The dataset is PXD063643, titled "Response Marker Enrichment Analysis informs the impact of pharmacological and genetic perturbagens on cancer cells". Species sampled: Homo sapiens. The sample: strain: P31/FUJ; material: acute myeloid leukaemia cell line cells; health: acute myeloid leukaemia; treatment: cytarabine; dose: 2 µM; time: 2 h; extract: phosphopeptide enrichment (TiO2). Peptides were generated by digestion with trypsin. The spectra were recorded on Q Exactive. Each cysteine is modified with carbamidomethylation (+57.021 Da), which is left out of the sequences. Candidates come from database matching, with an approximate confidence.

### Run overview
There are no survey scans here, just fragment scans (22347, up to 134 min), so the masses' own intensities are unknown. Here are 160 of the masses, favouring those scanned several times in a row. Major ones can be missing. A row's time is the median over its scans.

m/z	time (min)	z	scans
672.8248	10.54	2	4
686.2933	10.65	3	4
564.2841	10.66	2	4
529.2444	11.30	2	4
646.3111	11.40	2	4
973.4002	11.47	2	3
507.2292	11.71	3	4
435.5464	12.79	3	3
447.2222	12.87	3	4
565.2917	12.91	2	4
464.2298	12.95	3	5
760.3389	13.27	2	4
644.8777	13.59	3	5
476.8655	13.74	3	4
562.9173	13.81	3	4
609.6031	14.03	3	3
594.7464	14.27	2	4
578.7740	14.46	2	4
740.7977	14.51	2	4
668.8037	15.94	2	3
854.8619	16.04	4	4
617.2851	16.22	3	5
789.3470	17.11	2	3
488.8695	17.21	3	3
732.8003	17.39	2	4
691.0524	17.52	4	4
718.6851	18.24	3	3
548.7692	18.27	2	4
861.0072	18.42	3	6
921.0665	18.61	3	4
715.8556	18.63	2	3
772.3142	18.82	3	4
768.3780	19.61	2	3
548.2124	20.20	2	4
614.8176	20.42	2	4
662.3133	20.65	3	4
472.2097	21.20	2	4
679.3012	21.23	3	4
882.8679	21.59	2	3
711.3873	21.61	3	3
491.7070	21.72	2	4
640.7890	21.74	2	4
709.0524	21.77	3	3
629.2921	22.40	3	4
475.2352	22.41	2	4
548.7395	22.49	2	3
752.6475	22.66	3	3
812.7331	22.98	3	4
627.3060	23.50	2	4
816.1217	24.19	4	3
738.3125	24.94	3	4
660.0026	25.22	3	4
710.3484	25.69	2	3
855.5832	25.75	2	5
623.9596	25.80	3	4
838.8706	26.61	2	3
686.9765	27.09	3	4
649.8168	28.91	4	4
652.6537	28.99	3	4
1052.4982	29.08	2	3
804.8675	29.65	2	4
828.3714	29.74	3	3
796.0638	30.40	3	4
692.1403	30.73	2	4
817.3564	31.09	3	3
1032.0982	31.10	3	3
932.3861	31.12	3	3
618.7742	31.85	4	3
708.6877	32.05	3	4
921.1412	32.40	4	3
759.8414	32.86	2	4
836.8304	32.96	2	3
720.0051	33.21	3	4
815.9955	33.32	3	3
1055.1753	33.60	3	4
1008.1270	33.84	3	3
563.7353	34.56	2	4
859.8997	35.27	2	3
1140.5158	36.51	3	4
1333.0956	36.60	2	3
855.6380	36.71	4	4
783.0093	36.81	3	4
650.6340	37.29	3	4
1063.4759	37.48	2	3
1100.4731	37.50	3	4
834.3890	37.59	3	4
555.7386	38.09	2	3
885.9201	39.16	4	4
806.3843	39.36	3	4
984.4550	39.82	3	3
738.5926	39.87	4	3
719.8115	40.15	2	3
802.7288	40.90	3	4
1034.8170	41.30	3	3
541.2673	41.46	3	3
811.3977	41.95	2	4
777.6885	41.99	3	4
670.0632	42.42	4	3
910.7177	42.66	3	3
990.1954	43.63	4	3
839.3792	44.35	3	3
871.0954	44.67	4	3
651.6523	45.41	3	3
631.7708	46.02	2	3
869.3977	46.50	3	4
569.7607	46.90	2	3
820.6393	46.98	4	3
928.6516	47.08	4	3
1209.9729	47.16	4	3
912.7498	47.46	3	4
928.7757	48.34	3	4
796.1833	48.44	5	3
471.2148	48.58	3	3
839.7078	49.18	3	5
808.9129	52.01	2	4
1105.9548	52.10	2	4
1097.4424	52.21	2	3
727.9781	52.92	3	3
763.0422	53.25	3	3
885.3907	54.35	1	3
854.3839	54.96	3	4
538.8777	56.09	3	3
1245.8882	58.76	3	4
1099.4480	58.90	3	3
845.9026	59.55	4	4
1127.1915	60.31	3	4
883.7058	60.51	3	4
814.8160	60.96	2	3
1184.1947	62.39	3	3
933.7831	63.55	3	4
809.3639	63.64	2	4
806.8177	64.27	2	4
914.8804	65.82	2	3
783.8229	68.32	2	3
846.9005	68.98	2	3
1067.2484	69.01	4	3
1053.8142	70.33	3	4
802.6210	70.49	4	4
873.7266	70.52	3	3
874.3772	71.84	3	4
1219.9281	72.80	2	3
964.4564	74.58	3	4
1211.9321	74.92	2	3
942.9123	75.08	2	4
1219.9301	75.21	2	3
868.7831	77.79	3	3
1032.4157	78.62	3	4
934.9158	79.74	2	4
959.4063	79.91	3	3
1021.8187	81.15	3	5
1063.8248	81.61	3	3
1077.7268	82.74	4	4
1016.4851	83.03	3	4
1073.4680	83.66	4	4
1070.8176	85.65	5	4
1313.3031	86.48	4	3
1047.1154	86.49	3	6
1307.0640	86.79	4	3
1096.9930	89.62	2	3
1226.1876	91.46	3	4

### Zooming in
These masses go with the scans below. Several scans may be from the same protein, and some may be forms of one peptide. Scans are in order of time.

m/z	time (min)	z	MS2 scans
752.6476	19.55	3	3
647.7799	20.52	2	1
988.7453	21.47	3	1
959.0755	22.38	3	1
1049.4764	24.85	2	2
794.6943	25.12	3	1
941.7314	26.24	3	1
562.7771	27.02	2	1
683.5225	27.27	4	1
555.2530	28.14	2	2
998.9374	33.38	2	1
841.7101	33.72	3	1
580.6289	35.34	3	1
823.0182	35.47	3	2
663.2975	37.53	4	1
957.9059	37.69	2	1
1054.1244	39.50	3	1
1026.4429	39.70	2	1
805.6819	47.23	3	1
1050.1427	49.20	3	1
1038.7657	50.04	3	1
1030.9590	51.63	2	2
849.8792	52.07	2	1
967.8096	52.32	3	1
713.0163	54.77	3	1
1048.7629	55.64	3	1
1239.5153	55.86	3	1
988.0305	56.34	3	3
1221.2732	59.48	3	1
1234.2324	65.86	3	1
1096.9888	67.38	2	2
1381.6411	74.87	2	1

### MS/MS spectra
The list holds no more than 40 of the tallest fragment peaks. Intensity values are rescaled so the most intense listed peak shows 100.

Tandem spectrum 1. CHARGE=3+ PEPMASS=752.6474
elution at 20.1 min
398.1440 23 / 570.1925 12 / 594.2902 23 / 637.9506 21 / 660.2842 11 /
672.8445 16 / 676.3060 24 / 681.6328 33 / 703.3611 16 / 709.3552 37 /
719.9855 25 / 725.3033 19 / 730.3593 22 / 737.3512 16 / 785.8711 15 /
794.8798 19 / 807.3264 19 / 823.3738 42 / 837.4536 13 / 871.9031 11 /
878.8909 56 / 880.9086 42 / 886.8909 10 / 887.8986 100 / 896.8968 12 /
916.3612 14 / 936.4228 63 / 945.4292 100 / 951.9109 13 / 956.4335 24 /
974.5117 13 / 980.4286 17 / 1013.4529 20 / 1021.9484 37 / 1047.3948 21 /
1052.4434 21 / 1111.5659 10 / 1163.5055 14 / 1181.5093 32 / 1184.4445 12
Ranked matches:
* MHEGDEGPGHHHKPGLGEGT(+79.97)P 0.99
From: Protein S100-A9 (S100A9, P06702)
Matched peaks: 398.1440 b3; 570.1925 b5; 709.3552 y8-98; 719.9855 precursor-98^3+; 725.3033 b13^2+; 730.3593 y15-98^2+; 794.8798 y16-98^2+; 807.3264 y8; 837.4536 y9-98; 878.8909 b17-17^2+; 880.9086 y18-98^2+; 945.4292 y19-98^2+; 951.9109 b18^2+; 974.5117 y10-98; 980.4286 b19^2+; 1021.9484 b20-98^2+; 1047.3948 b10; 1111.5659 y11-98; 1184.4445 b11

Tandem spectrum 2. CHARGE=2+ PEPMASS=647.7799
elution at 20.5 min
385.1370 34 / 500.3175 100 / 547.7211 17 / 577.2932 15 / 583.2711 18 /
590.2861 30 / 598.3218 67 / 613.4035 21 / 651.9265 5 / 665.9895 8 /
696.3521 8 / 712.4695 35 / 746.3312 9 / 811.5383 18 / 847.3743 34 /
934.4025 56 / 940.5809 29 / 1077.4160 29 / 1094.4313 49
Ranked matches:
* TVCSTY(+79.97)LQSR 0.75
* TVCSTYLQS(+79.97)R 0.10
The peaks do not settle the modification site.
From: Homeodomain-interacting protein kinase 3 (HIPK3, Q9H422)
Matched peaks (best match): 547.7211 y8^2+; 746.3312 y5; 847.3743 y6; 934.4025 y7; 1077.4160 y8-17; 1094.4313 y8

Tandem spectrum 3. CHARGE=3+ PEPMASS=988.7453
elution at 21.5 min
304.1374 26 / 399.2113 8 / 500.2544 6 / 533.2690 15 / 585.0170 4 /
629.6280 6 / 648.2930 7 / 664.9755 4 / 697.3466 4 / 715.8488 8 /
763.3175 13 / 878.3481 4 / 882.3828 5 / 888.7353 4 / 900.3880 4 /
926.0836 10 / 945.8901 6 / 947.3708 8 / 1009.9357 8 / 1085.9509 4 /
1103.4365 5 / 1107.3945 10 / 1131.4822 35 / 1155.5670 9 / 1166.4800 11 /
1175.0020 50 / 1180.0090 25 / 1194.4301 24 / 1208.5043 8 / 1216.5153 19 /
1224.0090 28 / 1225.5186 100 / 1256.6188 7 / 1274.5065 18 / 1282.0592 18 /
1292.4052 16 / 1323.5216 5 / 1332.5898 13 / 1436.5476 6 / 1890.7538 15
Ranked matches:
* MATLTSGGEKPNKDLESCS(+79.97)DDDNQGSK 0.90
* MATLTSGGEKPNKDLES(+79.97)CSDDDNQGSK 0.05
The peaks do not settle the modification site.
From: G patch domain-containing protein 4 (GPATCH4, Q5T3I0)
Matched peaks (best match): 399.2113 b4-18; 500.2544 b5-18; 533.2690 y5; 648.2930 y6; 697.3466 PNKDLE internal; 715.8488 b14^2+; 763.3175 y7; 878.3481 y8; 945.8901 y17-98^2+; 947.3708 y9-98; 1009.9357 y18-98^2+; 1107.3945 y10-98; 1131.4822 y21-98^2+; 1175.0020 y22-98^2+; 1194.4301 y11-98; 1225.5186 y23-98^2+; 1274.5065 y23^2+; 1282.0592 y24-98^2+; 1292.4052 y11; 1332.5898 y25-98^2+; 1436.5476 y13-98; 1890.7538 y17-98

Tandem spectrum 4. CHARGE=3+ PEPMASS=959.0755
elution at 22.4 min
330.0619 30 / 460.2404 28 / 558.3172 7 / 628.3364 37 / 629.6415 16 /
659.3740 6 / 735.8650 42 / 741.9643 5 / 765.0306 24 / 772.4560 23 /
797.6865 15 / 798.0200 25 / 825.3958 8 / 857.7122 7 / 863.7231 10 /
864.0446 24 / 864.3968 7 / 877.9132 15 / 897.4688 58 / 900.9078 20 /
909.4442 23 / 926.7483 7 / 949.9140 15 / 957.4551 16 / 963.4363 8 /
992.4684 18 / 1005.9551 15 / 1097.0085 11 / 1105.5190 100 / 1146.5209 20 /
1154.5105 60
Ranked matches:
* TS(+79.97)PTTPEASATNS(+79.97)PCTSKPATPAPSEK 0.40
* TSPTT(+79.97)PEASATNS(+79.97)PCTSKPATPAPSEK 0.10
* TS(+79.97)PTTPEASAT(+79.97)NSPCTSKPATPAPSEK 0.10
* TS(+79.97)PTTPEAS(+79.97)ATNSPCTSKPATPAPSEK 0.05
* none of these 0.35
The peaks do not settle the modification site.
From: Chromodomain-helicase-DNA-binding protein 3 (CHD3, Q12873), if the peptide is right
Matched peaks (best match): 460.2404 y4; 628.3364 y6; 735.8650 y14^2+; 877.9132 y17-98^2+; 897.4688 y9; 992.4684 y20-98^2+; 1005.9551 y19^2+; 1105.5190 y22-98^2+; 1154.5105 y22^2+

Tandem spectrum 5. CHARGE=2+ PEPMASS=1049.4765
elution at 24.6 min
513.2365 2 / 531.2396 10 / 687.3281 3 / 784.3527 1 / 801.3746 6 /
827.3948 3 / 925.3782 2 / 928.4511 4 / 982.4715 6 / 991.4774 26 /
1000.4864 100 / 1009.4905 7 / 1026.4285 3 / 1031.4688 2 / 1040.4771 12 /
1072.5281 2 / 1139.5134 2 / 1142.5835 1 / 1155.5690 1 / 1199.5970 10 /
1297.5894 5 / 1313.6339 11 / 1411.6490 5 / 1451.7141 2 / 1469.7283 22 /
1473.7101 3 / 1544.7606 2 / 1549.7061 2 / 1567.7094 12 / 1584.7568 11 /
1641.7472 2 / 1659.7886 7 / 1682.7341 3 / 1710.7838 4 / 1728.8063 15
Ranked matches:
* KGTEN(+0.98)GVNGTLTS(+79.97)NVADSPR 0.90
From: Translocating chain-associated membrane protein 1 (TRAM1, Q15629)
Matched peaks: 513.2365 b5-18; 531.2396 b5; 687.3281 b7; 784.3527 y15^2+; 801.3746 b8; 827.3948 y8-98; 925.3782 y8; 928.4511 y9-98; 1000.4864 precursor-98^2+; 1026.4285 y9; 1040.4771 precursor-18^2+; 1072.5281 b11; 1139.5134 y10; 1142.5835 y11-98; 1155.5690 b12-18; 1199.5970 y12-98; 1297.5894 y12; 1313.6339 y13-98; 1411.6490 y13; 1469.7283 y15-98; 1549.7061 y15-18; 1567.7094 y15; 1584.7568 y16-98; 1641.7472 b17-98; 1682.7341 y16; 1728.8063 b18-98

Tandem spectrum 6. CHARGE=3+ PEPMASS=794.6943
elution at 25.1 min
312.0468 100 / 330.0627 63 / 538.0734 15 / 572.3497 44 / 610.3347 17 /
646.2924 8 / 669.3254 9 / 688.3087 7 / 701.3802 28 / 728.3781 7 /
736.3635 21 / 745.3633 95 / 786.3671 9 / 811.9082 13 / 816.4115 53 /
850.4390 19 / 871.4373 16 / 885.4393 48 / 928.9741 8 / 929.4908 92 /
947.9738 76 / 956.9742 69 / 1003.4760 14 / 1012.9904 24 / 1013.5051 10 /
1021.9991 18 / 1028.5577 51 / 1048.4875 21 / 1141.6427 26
Ranked matches:
* GNAEGS(+79.97)SDEEGKLVIDEPAKEK 0.50
* GNAEGSS(+79.97)DEEGKLVIDEPAKEK 0.40
The peaks do not settle the modification site.
From: Hepatoma-derived growth factor (HDGF, P51858)
Matched peaks (best match): 701.3802 y6; 816.4115 y7; 850.4390 y15^2+; 885.4393 y16-17^2+; 929.4908 y8; 956.9742 y18-98^2+; 1028.5577 y9; 1141.6427 y10

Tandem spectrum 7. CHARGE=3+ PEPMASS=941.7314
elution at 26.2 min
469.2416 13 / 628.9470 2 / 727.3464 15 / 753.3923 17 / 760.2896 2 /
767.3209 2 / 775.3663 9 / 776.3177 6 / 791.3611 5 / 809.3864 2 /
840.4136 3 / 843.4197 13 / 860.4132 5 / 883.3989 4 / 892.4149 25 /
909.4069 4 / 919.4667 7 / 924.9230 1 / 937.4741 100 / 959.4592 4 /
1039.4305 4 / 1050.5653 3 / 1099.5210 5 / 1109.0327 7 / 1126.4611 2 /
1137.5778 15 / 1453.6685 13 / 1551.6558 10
Ranked matches:
* GECSGPATVNNSS(+79.97)DTESIPSPHTEAAK 0.20
* GECSGPATVNNS(+79.97)SDTESIPSPHTEAAK 0.20
* GECSGPATVNNSSDT(+79.97)ESIPSPHTEAAK 0.10
* none of these 0.50
The peaks do not settle the modification site.
From: Nuclear receptor corepressor 2 (NCOR2, Q9Y618), if the peptide is right
Matched peaks (best match): 469.2416 y9^2+; 753.3923 y7; 760.2896 b8; 840.4136 y8; 919.4667 y9-18; 937.4741 y9; 1050.5653 y10; 1137.5778 y11

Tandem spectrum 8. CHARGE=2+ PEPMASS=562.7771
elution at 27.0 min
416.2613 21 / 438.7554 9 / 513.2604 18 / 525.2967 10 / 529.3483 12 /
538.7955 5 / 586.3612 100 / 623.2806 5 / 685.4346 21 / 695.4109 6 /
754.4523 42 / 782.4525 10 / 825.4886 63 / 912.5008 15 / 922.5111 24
Ranked matches:
* NSAS(+79.97)VGIIQR 0.99
From: Glycerol-3-phosphate acyltransferase 3 (GPAT3, Q53EU6)
Matched peaks: 416.2613 y3; 529.3483 y4; 586.3612 y5; 685.4346 y6; 754.4523 y7-98; 825.4886 y8-98

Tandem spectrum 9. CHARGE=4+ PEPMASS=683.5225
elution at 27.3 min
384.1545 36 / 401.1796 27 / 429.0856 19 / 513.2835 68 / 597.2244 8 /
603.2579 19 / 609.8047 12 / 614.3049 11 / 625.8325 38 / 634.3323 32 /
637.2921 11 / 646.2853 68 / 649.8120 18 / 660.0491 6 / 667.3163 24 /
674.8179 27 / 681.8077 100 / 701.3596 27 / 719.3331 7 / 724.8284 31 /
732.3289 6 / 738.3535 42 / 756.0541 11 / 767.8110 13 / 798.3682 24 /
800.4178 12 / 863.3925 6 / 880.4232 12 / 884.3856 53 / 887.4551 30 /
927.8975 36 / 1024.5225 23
Ranked matches:
* ATS(+79.97)PS(+79.97)SSVSGDFDDGHHSVSTPGPSR 0.20
* ATS(+79.97)PSS(+79.97)SVSGDFDDGHHSVSTPGPSR 0.20
* AT(+79.97)S(+79.97)PSSSVSGDFDDGHHSVSTPGPSR 0.15
* ATS(+79.97)PSSS(+79.97)VSGDFDDGHHSVSTPGPSR 0.10
* none of these 0.35
The peaks do not settle the modification site.
From: Protein polybromo-1 (PBRM1, Q86U86), if the peptide is right
Matched peaks (best match): 513.2835 y5; 609.8047 y12^2+; 667.3163 y13^2+; 701.3596 y7; 724.8284 y14^2+; 798.3682 y15^2+; 800.4178 y8; 884.3856 y17^2+; 887.4551 y9; 927.8975 y18^2+; 1024.5225 y10

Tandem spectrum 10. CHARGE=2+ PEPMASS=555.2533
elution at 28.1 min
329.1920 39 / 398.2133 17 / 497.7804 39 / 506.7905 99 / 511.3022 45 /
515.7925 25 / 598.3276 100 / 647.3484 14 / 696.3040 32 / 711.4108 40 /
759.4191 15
Ranked matches:
* AGGDLSLS(+79.97)PGR 0.98
From: Brain-enriched guanylate kinase-associated protein (BEGAIN, Q9BUH8)
Matched peaks: 329.1920 y3; 398.2133 y4-98; 511.3022 y5-98; 598.3276 y6-98; 696.3040 y6; 711.4108 y7-98

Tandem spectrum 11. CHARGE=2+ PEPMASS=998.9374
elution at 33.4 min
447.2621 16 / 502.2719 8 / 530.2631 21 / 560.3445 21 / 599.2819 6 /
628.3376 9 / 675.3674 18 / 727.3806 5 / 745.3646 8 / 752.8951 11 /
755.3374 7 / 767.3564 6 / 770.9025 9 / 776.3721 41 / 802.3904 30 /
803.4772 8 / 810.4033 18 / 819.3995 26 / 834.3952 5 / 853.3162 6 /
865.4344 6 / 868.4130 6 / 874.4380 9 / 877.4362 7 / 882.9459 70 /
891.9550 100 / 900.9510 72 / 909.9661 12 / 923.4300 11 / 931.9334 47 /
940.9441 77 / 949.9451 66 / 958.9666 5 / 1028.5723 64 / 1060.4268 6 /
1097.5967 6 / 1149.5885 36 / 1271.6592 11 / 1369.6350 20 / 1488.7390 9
Ranked matches:
* YPSS(+79.97)ISSS(+79.97)PQKDLTQAK 0.50
* YPS(+79.97)SISSS(+79.97)PQKDLTQAK 0.40
* none of these 0.10
The peaks do not settle the modification site.
From: Ubiquitin-associated protein 2-like (UBAP2L, Q14157)
Matched peaks (best match): 447.2621 y4; 530.2631 b5-98; 560.3445 y5; 675.3674 y6; 776.3721 y14-98^2+; 803.4772 y7; 868.4130 y16-98^2+; 949.9451 precursor-98^2+; 1028.5723 y9; 1097.5967 y10-98; 1271.6592 y12-98; 1369.6350 y12

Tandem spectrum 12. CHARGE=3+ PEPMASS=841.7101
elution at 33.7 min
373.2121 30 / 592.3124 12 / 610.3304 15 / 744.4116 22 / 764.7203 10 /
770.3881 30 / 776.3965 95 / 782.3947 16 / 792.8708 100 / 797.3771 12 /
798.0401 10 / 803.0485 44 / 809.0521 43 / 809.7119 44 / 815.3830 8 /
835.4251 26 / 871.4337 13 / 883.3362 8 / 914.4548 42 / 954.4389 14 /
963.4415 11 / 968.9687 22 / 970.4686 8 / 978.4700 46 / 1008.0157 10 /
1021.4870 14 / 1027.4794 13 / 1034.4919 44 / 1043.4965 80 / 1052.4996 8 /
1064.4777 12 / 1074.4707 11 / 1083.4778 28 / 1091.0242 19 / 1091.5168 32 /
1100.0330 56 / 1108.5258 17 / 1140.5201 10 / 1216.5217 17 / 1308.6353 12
Ranked matches:
* KLEESASFESLSPS(+79.97)SRPAS(+79.97)PTR 0.35
* KLEESASFESLSPSS(+79.97)RPAS(+79.97)PTR 0.30
* KLEESASFESLS(+79.97)PSSRPAS(+79.97)PTR 0.10
* none of these 0.25
The peaks do not settle the modification site.
From: Adenomatous polyposis coli protein (APC, P25054), if the peptide is right
Matched peaks (best match): 373.2121 y3; 610.3304 y6-98; 809.0521 precursor-98^3+; 963.4415 y18-98^2+; 1021.4870 b9; 1108.5258 b10; 1308.6353 b12

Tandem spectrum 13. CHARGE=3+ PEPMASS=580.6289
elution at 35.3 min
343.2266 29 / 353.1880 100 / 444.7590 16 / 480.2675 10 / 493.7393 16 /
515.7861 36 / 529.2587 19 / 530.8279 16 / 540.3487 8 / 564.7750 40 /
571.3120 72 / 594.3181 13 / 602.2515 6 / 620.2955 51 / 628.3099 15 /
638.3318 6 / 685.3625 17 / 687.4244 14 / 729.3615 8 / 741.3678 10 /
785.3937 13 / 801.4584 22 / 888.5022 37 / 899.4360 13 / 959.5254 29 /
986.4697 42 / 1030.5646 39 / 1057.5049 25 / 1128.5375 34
Ranked matches: unidentified

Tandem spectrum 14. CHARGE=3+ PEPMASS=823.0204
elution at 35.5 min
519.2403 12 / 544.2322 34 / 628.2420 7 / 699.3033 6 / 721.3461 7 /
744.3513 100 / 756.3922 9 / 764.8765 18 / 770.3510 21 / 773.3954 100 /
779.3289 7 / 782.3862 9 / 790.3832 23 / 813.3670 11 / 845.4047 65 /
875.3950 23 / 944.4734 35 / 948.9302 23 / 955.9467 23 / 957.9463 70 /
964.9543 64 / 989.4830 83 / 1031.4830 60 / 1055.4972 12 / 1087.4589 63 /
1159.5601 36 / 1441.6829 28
Ranked matches:
* (-17.03)-QGGSQPSSFS(+79.97)PGQSQVTPQDQEK 0.45
* (-17.03)-QGGSQPS(+79.97)SFSPGQSQVTPQDQEK 0.25
* (-17.03)-QGGSQPSS(+79.97)FSPGQSQVTPQDQEK 0.15
* none of these 0.15
The peaks do not settle the modification site.
From: Cleavage stimulation factor subunit 2 tau variant (CSTF2T, Q9H0L4)
Matched peaks (best match): 519.2403 y4; 721.3461 y13^2+; 744.3513 y6; 845.4047 y7; 944.4734 y8; 964.9543 y18-98^2+; 1055.4972 y9-17; 1159.5601 y10; 1441.6829 y13

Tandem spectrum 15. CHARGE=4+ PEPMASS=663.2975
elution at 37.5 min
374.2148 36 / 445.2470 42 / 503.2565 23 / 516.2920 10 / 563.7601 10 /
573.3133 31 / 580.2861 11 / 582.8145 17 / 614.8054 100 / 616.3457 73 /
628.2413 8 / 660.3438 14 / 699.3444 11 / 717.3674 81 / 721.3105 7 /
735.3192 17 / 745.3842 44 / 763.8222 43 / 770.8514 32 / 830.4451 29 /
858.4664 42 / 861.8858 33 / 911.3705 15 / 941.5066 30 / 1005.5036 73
Ranked matches:
* GPPDFSSDEEREPT(+79.97)PVLGSGAAAAGR 0.40
* GPPDFS(+79.97)SDEEREPTPVLGSGAAAAGR 0.25
* GPPDFSS(+79.97)DEEREPTPVLGSGAAAAGR 0.25
The peaks do not settle the modification site.
From: Lamina-associated polypeptide 2, isoform alpha (TMPO, P42166)
Matched peaks (best match): 374.2148 y4; 445.2470 y5; 516.2920 y6; 573.3133 y7; 660.3438 y8; 699.3444 y9-18; 717.3674 y9; 763.8222 b14-98^2+; 830.4451 y10; 861.8858 b16-98^2+

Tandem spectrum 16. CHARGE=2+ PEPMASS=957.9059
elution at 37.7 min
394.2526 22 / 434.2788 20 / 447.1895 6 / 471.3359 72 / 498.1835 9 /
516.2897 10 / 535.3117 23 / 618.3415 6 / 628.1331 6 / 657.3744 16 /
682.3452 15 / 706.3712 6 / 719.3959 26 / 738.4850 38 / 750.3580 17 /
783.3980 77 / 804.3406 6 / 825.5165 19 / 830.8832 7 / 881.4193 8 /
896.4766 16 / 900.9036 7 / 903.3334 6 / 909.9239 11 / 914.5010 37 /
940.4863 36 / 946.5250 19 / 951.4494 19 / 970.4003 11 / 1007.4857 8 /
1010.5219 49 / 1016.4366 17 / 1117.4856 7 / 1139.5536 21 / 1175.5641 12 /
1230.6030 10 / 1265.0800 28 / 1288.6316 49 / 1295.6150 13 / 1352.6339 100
Ranked matches:
* ETSFGS(+79.97)SENITM(+15.99)TSLSK 0.70
* ETSFGSS(+79.97)ENITM(+15.99)TSLSK 0.25
The peaks do not settle the modification site.
From: Synergin gamma (SYNRG, Q9UMZ2)
Matched peaks (best match): 447.1895 b4-18; 535.3117 y5; 682.3452 y6; 719.3959 y7-64; 750.3580 y14-98^2+; 783.3980 y7; 896.4766 y8; 946.5250 y9-64; 1010.5219 y9; 1139.5536 y10; 1295.6150 y12-98; 1352.6339 y13-98

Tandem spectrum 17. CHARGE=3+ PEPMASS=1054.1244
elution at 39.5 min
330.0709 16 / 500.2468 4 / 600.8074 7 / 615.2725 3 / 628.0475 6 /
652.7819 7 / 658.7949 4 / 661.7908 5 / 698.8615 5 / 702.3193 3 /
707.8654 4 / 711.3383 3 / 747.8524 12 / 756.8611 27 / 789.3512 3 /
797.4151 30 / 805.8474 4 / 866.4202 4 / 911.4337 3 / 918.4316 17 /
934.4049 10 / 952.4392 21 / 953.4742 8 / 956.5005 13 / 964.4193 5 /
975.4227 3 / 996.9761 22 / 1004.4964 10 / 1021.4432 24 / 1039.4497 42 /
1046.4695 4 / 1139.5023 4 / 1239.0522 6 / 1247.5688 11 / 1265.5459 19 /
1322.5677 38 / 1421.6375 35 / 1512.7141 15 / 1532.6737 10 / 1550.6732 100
Ranked matches:
* SLGYHGSSYSPEGVEPVS(+79.97)PVSS(+79.97)PSLTHDK 0.85
* none of these 0.15
From: Nuclear receptor corepressor 2 (NCOR2, Q9Y618)
Matched peaks: 500.2468 y4; 652.7819 b13-18^2+; 658.7949 y12-98^2+; 661.7908 b13^2+; 702.3193 b7; 756.8611 y14-98^2+; 789.3512 b8; 797.4151 y7; 805.8474 y14^2+; 934.4049 b9-18; 953.4742 y9-98; 964.4193 y8; 1021.4432 b10-18; 1039.4497 b10; 1247.5688 y11; 1265.5459 b12; 1322.5677 b13; 1421.6375 b14; 1512.7141 y14-98; 1532.6737 b15-18; 1550.6732 b15

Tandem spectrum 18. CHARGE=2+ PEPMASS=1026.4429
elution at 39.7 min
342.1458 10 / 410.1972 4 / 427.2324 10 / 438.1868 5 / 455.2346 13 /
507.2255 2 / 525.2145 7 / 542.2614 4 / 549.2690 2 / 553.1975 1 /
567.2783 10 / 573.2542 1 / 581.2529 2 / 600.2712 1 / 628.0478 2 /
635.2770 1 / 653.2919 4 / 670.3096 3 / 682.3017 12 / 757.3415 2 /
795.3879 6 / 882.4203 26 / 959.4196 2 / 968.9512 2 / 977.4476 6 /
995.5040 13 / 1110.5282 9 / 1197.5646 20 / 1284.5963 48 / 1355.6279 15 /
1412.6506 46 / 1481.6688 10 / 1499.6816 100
Ranked matches:
* TGS(+79.97)NISGASSDISLDEQYK 0.70
* T(+79.97)GSNISGASSDISLDEQYK 0.25
The peaks do not settle the modification site.
From: Oxysterol-binding protein 1 (OSBP, P22059)
Matched peaks (best match): 542.2614 b6-98; 549.2690 y4-18; 553.1975 b5; 567.2783 y4; 670.3096 b8-98; 682.3017 y5; 757.3415 b9-98; 795.3879 y6; 882.4203 y7; 977.4476 precursor-98^2+; 995.5040 y8; 1110.5282 y9; 1197.5646 y10; 1284.5963 y11; 1355.6279 y12; 1412.6506 y13; 1481.6688 y14-18; 1499.6816 y14

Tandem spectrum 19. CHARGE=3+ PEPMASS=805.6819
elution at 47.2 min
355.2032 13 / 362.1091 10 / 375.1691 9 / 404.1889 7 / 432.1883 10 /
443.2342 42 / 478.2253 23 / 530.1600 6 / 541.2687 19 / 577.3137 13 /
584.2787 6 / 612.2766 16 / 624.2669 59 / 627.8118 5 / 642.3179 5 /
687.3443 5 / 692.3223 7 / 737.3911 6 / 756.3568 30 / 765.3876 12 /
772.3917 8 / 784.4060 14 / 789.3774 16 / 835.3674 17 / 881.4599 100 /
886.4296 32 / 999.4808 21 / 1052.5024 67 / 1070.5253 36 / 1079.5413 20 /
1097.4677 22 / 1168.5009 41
Ranked matches:
* RLSDS(+79.97)PVFDAPPS(+79.97)PPDSLSDR 0.75
* RLS(+79.97)DSPVFDAPPS(+79.97)PPDSLSDR 0.15
The peaks do not settle the modification site.
From: mRNA decay activator protein ZFP36L2 (ZFP36L2, P47974)
Matched peaks (best match): 362.1091 PPS(+79.97) internal; 478.2253 y9-98^2+; 541.2687 b5-98; 624.2669 y11^2+; 692.3223 y6; 737.3911 b7-98; 789.3774 y7; 835.3674 b7; 886.4296 y8; 999.4808 b9-98; 1052.5024 y10-98; 1070.5253 b10-98; 1097.4677 b9; 1168.5009 b10

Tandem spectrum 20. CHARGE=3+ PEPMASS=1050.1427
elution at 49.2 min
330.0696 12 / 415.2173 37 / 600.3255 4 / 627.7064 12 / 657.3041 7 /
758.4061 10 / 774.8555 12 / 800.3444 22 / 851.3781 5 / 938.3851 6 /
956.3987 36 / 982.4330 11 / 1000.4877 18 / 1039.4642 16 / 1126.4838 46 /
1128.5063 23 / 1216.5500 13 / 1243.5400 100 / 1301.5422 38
Ranked matches: not identified

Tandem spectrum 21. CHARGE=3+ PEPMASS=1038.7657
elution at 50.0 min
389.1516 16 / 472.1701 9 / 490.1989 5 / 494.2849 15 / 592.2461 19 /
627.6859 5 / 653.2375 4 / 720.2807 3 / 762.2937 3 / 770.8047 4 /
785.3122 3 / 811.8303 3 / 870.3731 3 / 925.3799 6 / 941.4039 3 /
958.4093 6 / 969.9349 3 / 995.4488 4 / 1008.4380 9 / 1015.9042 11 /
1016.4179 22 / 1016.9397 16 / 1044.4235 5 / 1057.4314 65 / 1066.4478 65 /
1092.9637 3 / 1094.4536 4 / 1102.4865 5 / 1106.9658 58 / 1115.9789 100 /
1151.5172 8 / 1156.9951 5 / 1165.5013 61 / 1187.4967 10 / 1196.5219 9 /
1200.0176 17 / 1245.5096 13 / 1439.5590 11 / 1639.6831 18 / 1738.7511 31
Ranked matches:
* AKS(+79.97)PQPPVEEEDEHFDDTVVCLDTYN 0.90
From: Heterogeneous nuclear ribonucleoprotein U (HNRNPU, Q00839)
Matched peaks: 389.1516 CLD internal; 490.1989 CLDT internal; 592.2461 b5; 785.3122 y6; 958.4093 b16^2+; 1015.9042 b17^2+; 1057.4314 b18-18^2+; 1066.4478 b18^2+; 1106.9658 b19-18^2+; 1115.9789 b19^2+; 1156.9951 b20-17^2+; 1165.5013 b20^2+; 1196.5219 b21-98^2+; 1245.5096 b21^2+

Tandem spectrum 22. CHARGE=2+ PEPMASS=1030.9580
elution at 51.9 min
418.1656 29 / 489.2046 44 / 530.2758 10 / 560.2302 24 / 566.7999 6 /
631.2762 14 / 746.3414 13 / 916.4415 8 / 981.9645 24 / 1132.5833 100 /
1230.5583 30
Ranked matches:
* (+42.01)-M(+15.99)DLAAAAEPGAGS(+79.97)QHLEVR 0.90
From: DNA replication licensing factor MCM6 (MCM6, Q14566)
Matched peaks: 418.1656 b3; 489.2046 b4; 560.2302 b5; 566.7999 y11-98^2+; 631.2762 b6; 981.9645 precursor-98^2+; 1132.5833 y11-98; 1230.5583 y11

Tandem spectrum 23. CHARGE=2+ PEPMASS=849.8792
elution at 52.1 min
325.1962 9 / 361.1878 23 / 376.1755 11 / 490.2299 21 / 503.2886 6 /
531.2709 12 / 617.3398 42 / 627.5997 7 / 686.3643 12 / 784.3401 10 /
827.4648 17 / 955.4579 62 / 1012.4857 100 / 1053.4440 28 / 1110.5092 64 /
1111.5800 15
Ranked matches:
* NVFEVGPGDS(+79.97)PTFPR 0.90
From: Mitogen-activated protein kinase kinase kinase 11 (MAP3K11, Q16584)
Matched peaks: 361.1878 b3; 490.2299 b4; 617.3398 y5; 686.3643 y6-98; 784.3401 y6; 955.4579 y9-98; 1012.4857 y10-98; 1053.4440 y9

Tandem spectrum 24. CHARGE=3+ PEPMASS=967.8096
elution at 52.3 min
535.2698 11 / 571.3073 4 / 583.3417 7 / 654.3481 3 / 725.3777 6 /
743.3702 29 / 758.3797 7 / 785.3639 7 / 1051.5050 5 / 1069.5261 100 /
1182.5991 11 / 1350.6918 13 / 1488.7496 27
Ranked matches:
* TAPTSTIAPGVVMASS(+79.97)PALPTQPAEEAAR 0.25
* TAPTS(+79.97)TIAPGVVMASSPALPTQPAEEAAR 0.10
* TAPTSTIAPGVVMAS(+79.97)SPALPTQPAEEAAR 0.05
* TAPTST(+79.97)IAPGVVMASSPALPTQPAEEAAR 0.05
* none of these 0.55
The peaks do not settle the modification site.
From: Isoform 2 of Cyclic AMP-responsive element-binding protein 1 (CREB1, P16220-1) (or a close relative), if the peptide is right
Matched peaks (best match): 535.2698 y10^2+; 571.3073 PTSTIA internal; 654.3481 b7-18; 725.3777 b8-18; 743.3702 y7; 1051.5050 y10-18; 1069.5261 y10; 1182.5991 y11; 1350.6918 y13

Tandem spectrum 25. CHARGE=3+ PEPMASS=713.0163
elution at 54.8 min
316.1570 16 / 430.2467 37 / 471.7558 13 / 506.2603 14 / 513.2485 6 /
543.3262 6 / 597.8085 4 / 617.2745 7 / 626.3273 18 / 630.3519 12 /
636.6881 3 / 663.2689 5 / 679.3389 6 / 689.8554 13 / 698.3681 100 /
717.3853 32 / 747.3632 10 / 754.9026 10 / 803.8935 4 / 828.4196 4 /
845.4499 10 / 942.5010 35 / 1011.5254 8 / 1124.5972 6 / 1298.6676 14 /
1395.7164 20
Ranked matches:
* GGTPAFLPSSLS(+79.97)PQSSLPASR 0.95
From: PDZ and LIM domain protein 2 (PDLIM2, Q96JY6)
Matched peaks: 316.1570 y3-17; 430.2467 y4; 471.7558 y9^2+; 506.2603 y10-98^2+; 513.2485 b6-18; 543.3262 y5; 626.3273 b7-18; 630.3519 y6; 698.3681 y14-98^2+; 717.3853 y7; 747.3632 y14^2+; 754.9026 y15-98^2+; 803.8935 y15^2+; 828.4196 b9; 845.4499 y8; 942.5010 y9; 1011.5254 y10-98; 1124.5972 y11-98; 1298.6676 y13-98; 1395.7164 y14-98

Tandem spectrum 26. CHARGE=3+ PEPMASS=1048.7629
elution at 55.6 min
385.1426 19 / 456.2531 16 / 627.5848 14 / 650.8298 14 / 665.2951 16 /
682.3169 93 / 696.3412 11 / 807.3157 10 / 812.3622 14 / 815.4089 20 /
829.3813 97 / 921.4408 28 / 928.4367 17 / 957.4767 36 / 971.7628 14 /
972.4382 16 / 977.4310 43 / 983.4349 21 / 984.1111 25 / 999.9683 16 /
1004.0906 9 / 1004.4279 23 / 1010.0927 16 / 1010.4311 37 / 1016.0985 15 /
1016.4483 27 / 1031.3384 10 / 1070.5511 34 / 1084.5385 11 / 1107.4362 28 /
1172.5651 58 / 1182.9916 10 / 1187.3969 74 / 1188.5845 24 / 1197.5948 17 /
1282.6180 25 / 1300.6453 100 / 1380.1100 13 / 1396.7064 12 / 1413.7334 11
Ranked matches:
* DTYS(+79.97)DRSGSSS(+79.97)PDSEITELKFPSINHD 0.10
* DTYSDRS(+79.97)GSSS(+79.97)PDSEITELKFPSINHD 0.10
* DTYS(+79.97)DRSGS(+79.97)SSPDSEITELKFPSINHD 0.05
* DT(+79.97)YSDRSGSSS(+79.97)PDSEITELKFPSINHD 0.05
* none of these 0.70
The peaks do not settle the modification site.
From: CTP synthase 1 (CTPS1, P17812), if the peptide is right
Matched peaks (best match): 385.1426 y3; 650.8298 y11^2+; 665.2951 y6-17; 682.3169 y6; 807.3157 b7-98; 812.3622 y7-17; 815.4089 y14^2+; 829.3813 y7; 921.4408 y16^2+; 957.4767 y8; 1016.0985 precursor-98^3+; 1031.3384 b9-18; 1070.5511 y9; 1182.9916 b21-98^2+; 1282.6180 y11-18; 1300.6453 y11; 1396.7064 y12-17; 1413.7334 y12

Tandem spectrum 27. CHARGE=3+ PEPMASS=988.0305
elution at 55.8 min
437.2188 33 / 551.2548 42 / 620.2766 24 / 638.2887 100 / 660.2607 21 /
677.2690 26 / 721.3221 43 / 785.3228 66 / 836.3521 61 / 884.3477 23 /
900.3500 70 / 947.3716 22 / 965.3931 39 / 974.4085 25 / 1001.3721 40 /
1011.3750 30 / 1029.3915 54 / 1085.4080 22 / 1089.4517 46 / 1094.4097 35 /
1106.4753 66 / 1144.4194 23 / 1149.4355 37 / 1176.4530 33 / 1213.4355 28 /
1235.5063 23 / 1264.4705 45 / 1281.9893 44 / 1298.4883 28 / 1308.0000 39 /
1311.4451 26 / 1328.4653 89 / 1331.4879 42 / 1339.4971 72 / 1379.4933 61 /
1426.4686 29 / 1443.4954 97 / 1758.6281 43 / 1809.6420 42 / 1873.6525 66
Ranked matches:
* SVDFNNWKDWEDDS(+79.97)DEDM(+15.99)SNFDR 0.99
From: Prostaglandin E synthase 3 (PTGES3, Q15185)
Matched peaks: 437.2188 y3; 551.2548 y4; 620.2766 y5-18; 638.2887 y5; 660.2607 b6-17; 721.3221 y6-64; 785.3228 y6; 836.3521 y7-64; 900.3500 y7; 965.3931 y8-64; 1001.3721 y16-98^2+; 1011.3750 y8-18; 1029.3915 y8; 1089.4517 b9-17; 1094.4097 y17-98^2+; 1106.4753 b9; 1144.4194 y9; 1213.4355 y10-98; 1281.9893 y20-98^2+; 1328.4653 y11-98; 1339.4971 y21-98^2+; 1379.4933 y21-18^2+; 1443.4954 y12-98; 1758.6281 y14-98; 1873.6525 y15-98

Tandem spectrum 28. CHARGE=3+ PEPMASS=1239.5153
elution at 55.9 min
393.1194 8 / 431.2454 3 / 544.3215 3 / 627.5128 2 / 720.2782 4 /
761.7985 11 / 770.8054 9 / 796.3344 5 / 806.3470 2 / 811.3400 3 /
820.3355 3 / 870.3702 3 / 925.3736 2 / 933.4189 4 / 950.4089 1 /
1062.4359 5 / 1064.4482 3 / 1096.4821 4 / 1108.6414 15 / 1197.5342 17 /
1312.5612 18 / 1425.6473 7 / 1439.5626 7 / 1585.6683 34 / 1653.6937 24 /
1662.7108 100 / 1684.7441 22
Ranked matches:
* S(+79.97)PQPPVEEEDEHFDDTVVCLDTYNCDLHFK isolated at M+1 0.90
From: Heterogeneous nuclear ribonucleoprotein U (HNRNPU, Q00839)
Matched peaks: 393.1194 b3; 431.2454 y3; 544.3215 y4; 933.4189 y7; 1096.4821 y8; 1197.5342 y9; 1312.5612 y10; 1425.6473 y11; 1585.6683 y12; 1653.6937 y27-17^2+; 1662.7108 b28-98^2+; 1684.7441 y13

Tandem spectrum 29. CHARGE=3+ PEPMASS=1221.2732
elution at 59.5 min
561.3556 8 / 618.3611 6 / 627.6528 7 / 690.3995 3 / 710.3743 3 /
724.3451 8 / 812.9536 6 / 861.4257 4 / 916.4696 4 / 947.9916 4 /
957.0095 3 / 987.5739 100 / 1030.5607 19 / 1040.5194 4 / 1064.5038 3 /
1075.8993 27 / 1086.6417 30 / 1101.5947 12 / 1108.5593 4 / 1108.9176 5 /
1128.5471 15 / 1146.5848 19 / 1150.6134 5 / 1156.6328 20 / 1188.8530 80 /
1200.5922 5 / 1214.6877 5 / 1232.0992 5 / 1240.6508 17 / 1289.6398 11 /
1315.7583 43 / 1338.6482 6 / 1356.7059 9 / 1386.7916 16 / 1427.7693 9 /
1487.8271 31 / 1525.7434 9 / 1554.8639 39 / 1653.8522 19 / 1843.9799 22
Ranked matches:
* TAS(+79.97)PLPLRPDAPVEKS(+79.97)PEETATQVPSLESLTLK 0.60
* T(+79.97)ASPLPLRPDAPVEKS(+79.97)PEETATQVPSLESLTLK 0.30
The peaks do not settle the modification site.
From: Chromodomain-helicase-DNA-binding protein 8 (CHD8, Q9HCK8)
Matched peaks (best match): 561.3556 y5; 690.3995 y6; 861.4257 b16-98^2+; 916.4696 b8; 987.5739 y9; 1030.5607 b10-98; 1086.6417 y10; 1101.5947 b11-98; 1128.5471 b10; 1214.6877 y11; 1232.0992 y22^2+; 1315.7583 y12; 1386.7916 y13; 1487.8271 y14; 1554.8639 b15-98

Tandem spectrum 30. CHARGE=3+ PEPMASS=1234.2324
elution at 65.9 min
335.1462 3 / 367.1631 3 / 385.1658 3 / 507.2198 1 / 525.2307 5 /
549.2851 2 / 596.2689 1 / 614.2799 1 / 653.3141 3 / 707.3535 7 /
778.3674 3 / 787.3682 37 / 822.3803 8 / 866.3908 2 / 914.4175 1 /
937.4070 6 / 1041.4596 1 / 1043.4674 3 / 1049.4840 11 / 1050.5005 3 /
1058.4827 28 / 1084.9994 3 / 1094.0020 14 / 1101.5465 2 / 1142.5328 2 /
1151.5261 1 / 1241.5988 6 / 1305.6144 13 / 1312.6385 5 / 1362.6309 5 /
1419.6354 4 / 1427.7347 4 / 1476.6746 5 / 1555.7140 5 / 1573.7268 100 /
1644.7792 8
Ranked matches:
* SLKTPDHPEGNEGNGPRPYGGGAAS(+79.97)LRCSQPEAGR isolated at M+1 0.15
* SLKTPDHPEGNEGNGPRPYGGGAASLRCS(+79.97)QPEAGR isolated at M+1 0.15
* LCIAPHPCTPPSSHQGNLT(+79.97)CRLPPRSFGFCR 0.10
* SLKTPDHPEGNEGNGPRPY(+79.97)GGGAASLRCSQPEAGR isolated at M+1 0.05
* none of these 0.55
From: Pyrin (MEFV, O15553), if the peptide is right
Matched peaks (best match): 653.3141 b12^2+; 778.3674 y16-98^2+; 1043.4674 y9-17; 1305.6144 b12; 1362.6309 b13; 1476.6746 b14; 1555.7140 y16-98

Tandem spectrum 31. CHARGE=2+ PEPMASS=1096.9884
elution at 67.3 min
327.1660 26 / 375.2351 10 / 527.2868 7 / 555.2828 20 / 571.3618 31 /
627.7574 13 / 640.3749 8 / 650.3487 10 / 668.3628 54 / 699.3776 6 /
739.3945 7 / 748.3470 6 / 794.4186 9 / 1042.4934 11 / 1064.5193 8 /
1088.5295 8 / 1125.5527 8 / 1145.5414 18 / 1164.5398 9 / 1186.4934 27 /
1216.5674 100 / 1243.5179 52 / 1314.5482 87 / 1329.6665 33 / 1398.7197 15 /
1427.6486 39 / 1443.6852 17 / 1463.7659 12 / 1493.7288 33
Ranked matches:
* SGS(+79.97)IVELIAGGGSSCS(+79.97)PVLSR 0.45
* S(+79.97)GSIVELIAGGGSSCS(+79.97)PVLSR 0.45
* none of these 0.10
The peaks do not settle the modification site.
From: Huntingtin (HTT, P42858)
Matched peaks (best match): 327.1660 b4-98; 375.2351 y3; 555.2828 b6-98; 571.3618 y5; 640.3749 y6-98; 668.3628 b7-98; 1064.5193 b11; 1088.5295 y11-98; 1145.5414 y12-98; 1186.4934 y11; 1216.5674 y13-98; 1243.5179 y12; 1314.5482 y13; 1329.6665 y14-98; 1427.6486 y14

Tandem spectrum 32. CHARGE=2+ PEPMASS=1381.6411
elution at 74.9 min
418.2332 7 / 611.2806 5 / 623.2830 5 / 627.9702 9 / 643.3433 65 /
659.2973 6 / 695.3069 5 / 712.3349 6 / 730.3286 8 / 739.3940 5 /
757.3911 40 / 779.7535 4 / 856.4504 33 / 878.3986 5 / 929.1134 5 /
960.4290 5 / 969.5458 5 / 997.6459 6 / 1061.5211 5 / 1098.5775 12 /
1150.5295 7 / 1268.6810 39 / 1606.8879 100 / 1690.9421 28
Ranked matches:
* S(+79.97)SGTASSVAFT(+79.97)PLQGLEIVNPQAAEK 0.20
* SSGTASS(+79.97)VAFT(+79.97)PLQGLEIVNPQAAEK 0.15
* SS(+79.97)GTASSVAFT(+79.97)PLQGLEIVNPQAAEK 0.15
* SSGTAS(+79.97)SVAFT(+79.97)PLQGLEIVNPQAAEK 0.15
* none of these 0.35
The peaks do not settle the modification site.
From: U4/U6 small nuclear ribonucleoprotein Prp31 (PRPF31, Q8WWY3), if the peptide is right
Matched peaks (best match): 418.2332 y4; 643.3433 y6; 659.2973 b8-98; 730.3286 b9-98; 757.3911 y7; 856.4504 y8; 969.5458 y9; 1098.5775 y10; 1268.6810 y12; 1606.8879 y15

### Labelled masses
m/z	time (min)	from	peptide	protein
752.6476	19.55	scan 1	MHEGDEGPGHHHKPGLGEGT(+79.97)P	S100A9
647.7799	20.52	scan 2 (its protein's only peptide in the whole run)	TVCSTY(+79.97)LQSR (site uncertain)	HIPK3 (rests on one peptide)
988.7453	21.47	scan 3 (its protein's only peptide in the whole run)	MATLTSGGEKPNKDLESCS(+79.97)DDDNQGSK (site uncertain)	GPATCH4 (rests on one peptide)
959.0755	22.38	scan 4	TS(+79.97)PTTPEASATNS(+79.97)PCTSKPATPAPSEK (only a guess)	CHD3, if the peptide is right
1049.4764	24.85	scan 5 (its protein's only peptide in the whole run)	KGTEN(+0.98)GVNGTLTS(+79.97)NVADSPR	TRAM1 (rests on one peptide)
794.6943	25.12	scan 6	GNAEGS(+79.97)SDEEGKLVIDEPAKEK (site uncertain)	HDGF
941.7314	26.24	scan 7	GECSGPATVNNSS(+79.97)DTESIPSPHTEAAK (only a guess)	NCOR2, if the peptide is right
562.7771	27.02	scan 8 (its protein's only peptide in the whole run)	NSAS(+79.97)VGIIQR	GPAT3 (rests on one peptide)
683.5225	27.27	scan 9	ATS(+79.97)PS(+79.97)SSVSGDFDDGHHSVSTPGPSR (only a guess)	PBRM1, if the peptide is right
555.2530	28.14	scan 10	AGGDLSLS(+79.97)PGR	BEGAIN
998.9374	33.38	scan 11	YPSS(+79.97)ISSS(+79.97)PQKDLTQAK (site uncertain)	UBAP2L
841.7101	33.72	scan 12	KLEESASFESLSPS(+79.97)SRPAS(+79.97)PTR (only a guess)	APC, if the peptide is right
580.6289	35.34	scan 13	unknown	-
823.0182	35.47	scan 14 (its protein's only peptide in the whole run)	(-17.03)-QGGSQPSSFS(+79.97)PGQSQVTPQDQEK (site uncertain)	CSTF2T (rests on one peptide)
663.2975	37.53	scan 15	GPPDFSSDEEREPT(+79.97)PVLGSGAAAAGR (site uncertain)	TMPO
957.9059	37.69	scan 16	ETSFGS(+79.97)SENITM(+15.99)TSLSK (site uncertain)	SYNRG
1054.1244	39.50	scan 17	SLGYHGSSYSPEGVEPVS(+79.97)PVSS(+79.97)PSLTHDK	NCOR2
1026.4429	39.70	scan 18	TGS(+79.97)NISGASSDISLDEQYK (site uncertain)	OSBP
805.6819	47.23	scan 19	RLSDS(+79.97)PVFDAPPS(+79.97)PPDSLSDR (site uncertain)	ZFP36L2
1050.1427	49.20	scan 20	unknown	-
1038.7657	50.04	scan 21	AKS(+79.97)PQPPVEEEDEHFDDTVVCLDTYN	HNRNPU
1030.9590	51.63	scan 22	(+42.01)-M(+15.99)DLAAAAEPGAGS(+79.97)QHLEVR	MCM6
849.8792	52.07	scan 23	NVFEVGPGDS(+79.97)PTFPR	MAP3K11
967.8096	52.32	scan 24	TAPTSTIAPGVVMASS(+79.97)PALPTQPAEEAAR (only a guess)	CREB1 (or a close relative), if the peptide is right
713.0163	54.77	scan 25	GGTPAFLPSSLS(+79.97)PQSSLPASR	PDLIM2
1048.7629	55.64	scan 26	DTYS(+79.97)DRSGSSS(+79.97)PDSEITELKFPSINHD (only a guess)	CTPS1, if the peptide is right
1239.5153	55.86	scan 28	S(+79.97)PQPPVEEEDEHFDDTVVCLDTYNCDLHFK isolated at M+1	HNRNPU
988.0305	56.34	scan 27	SVDFNNWKDWEDDS(+79.97)DEDM(+15.99)SNFDR	PTGES3
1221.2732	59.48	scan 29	TAS(+79.97)PLPLRPDAPVEKS(+79.97)PEETATQVPSLESLTLK (site uncertain)	CHD8
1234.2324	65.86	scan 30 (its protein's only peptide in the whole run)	SLKTPDHPEGNEGNGPRPYGGGAAS(+79.97)LRCSQPEAGR isolated at M+1 (only a guess)	MEFV, if the peptide is right (rests on one peptide)
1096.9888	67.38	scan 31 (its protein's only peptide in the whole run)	SGS(+79.97)IVELIAGGGSSCS(+79.97)PVLSR (site uncertain)	HTT (rests on one peptide)
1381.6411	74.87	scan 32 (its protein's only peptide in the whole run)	S(+79.97)SGTASSVAFT(+79.97)PLQGLEIVNPQAAEK (only a guess)	PRPF31, if the peptide is right (rests on one peptide)

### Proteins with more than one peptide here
- Scans 21 and 28: 2 peptides of Heterogeneous nuclear ribonucleoprotein U (HNRNPU, Q00839). These scans cover residues 269-300 of its 825 residues.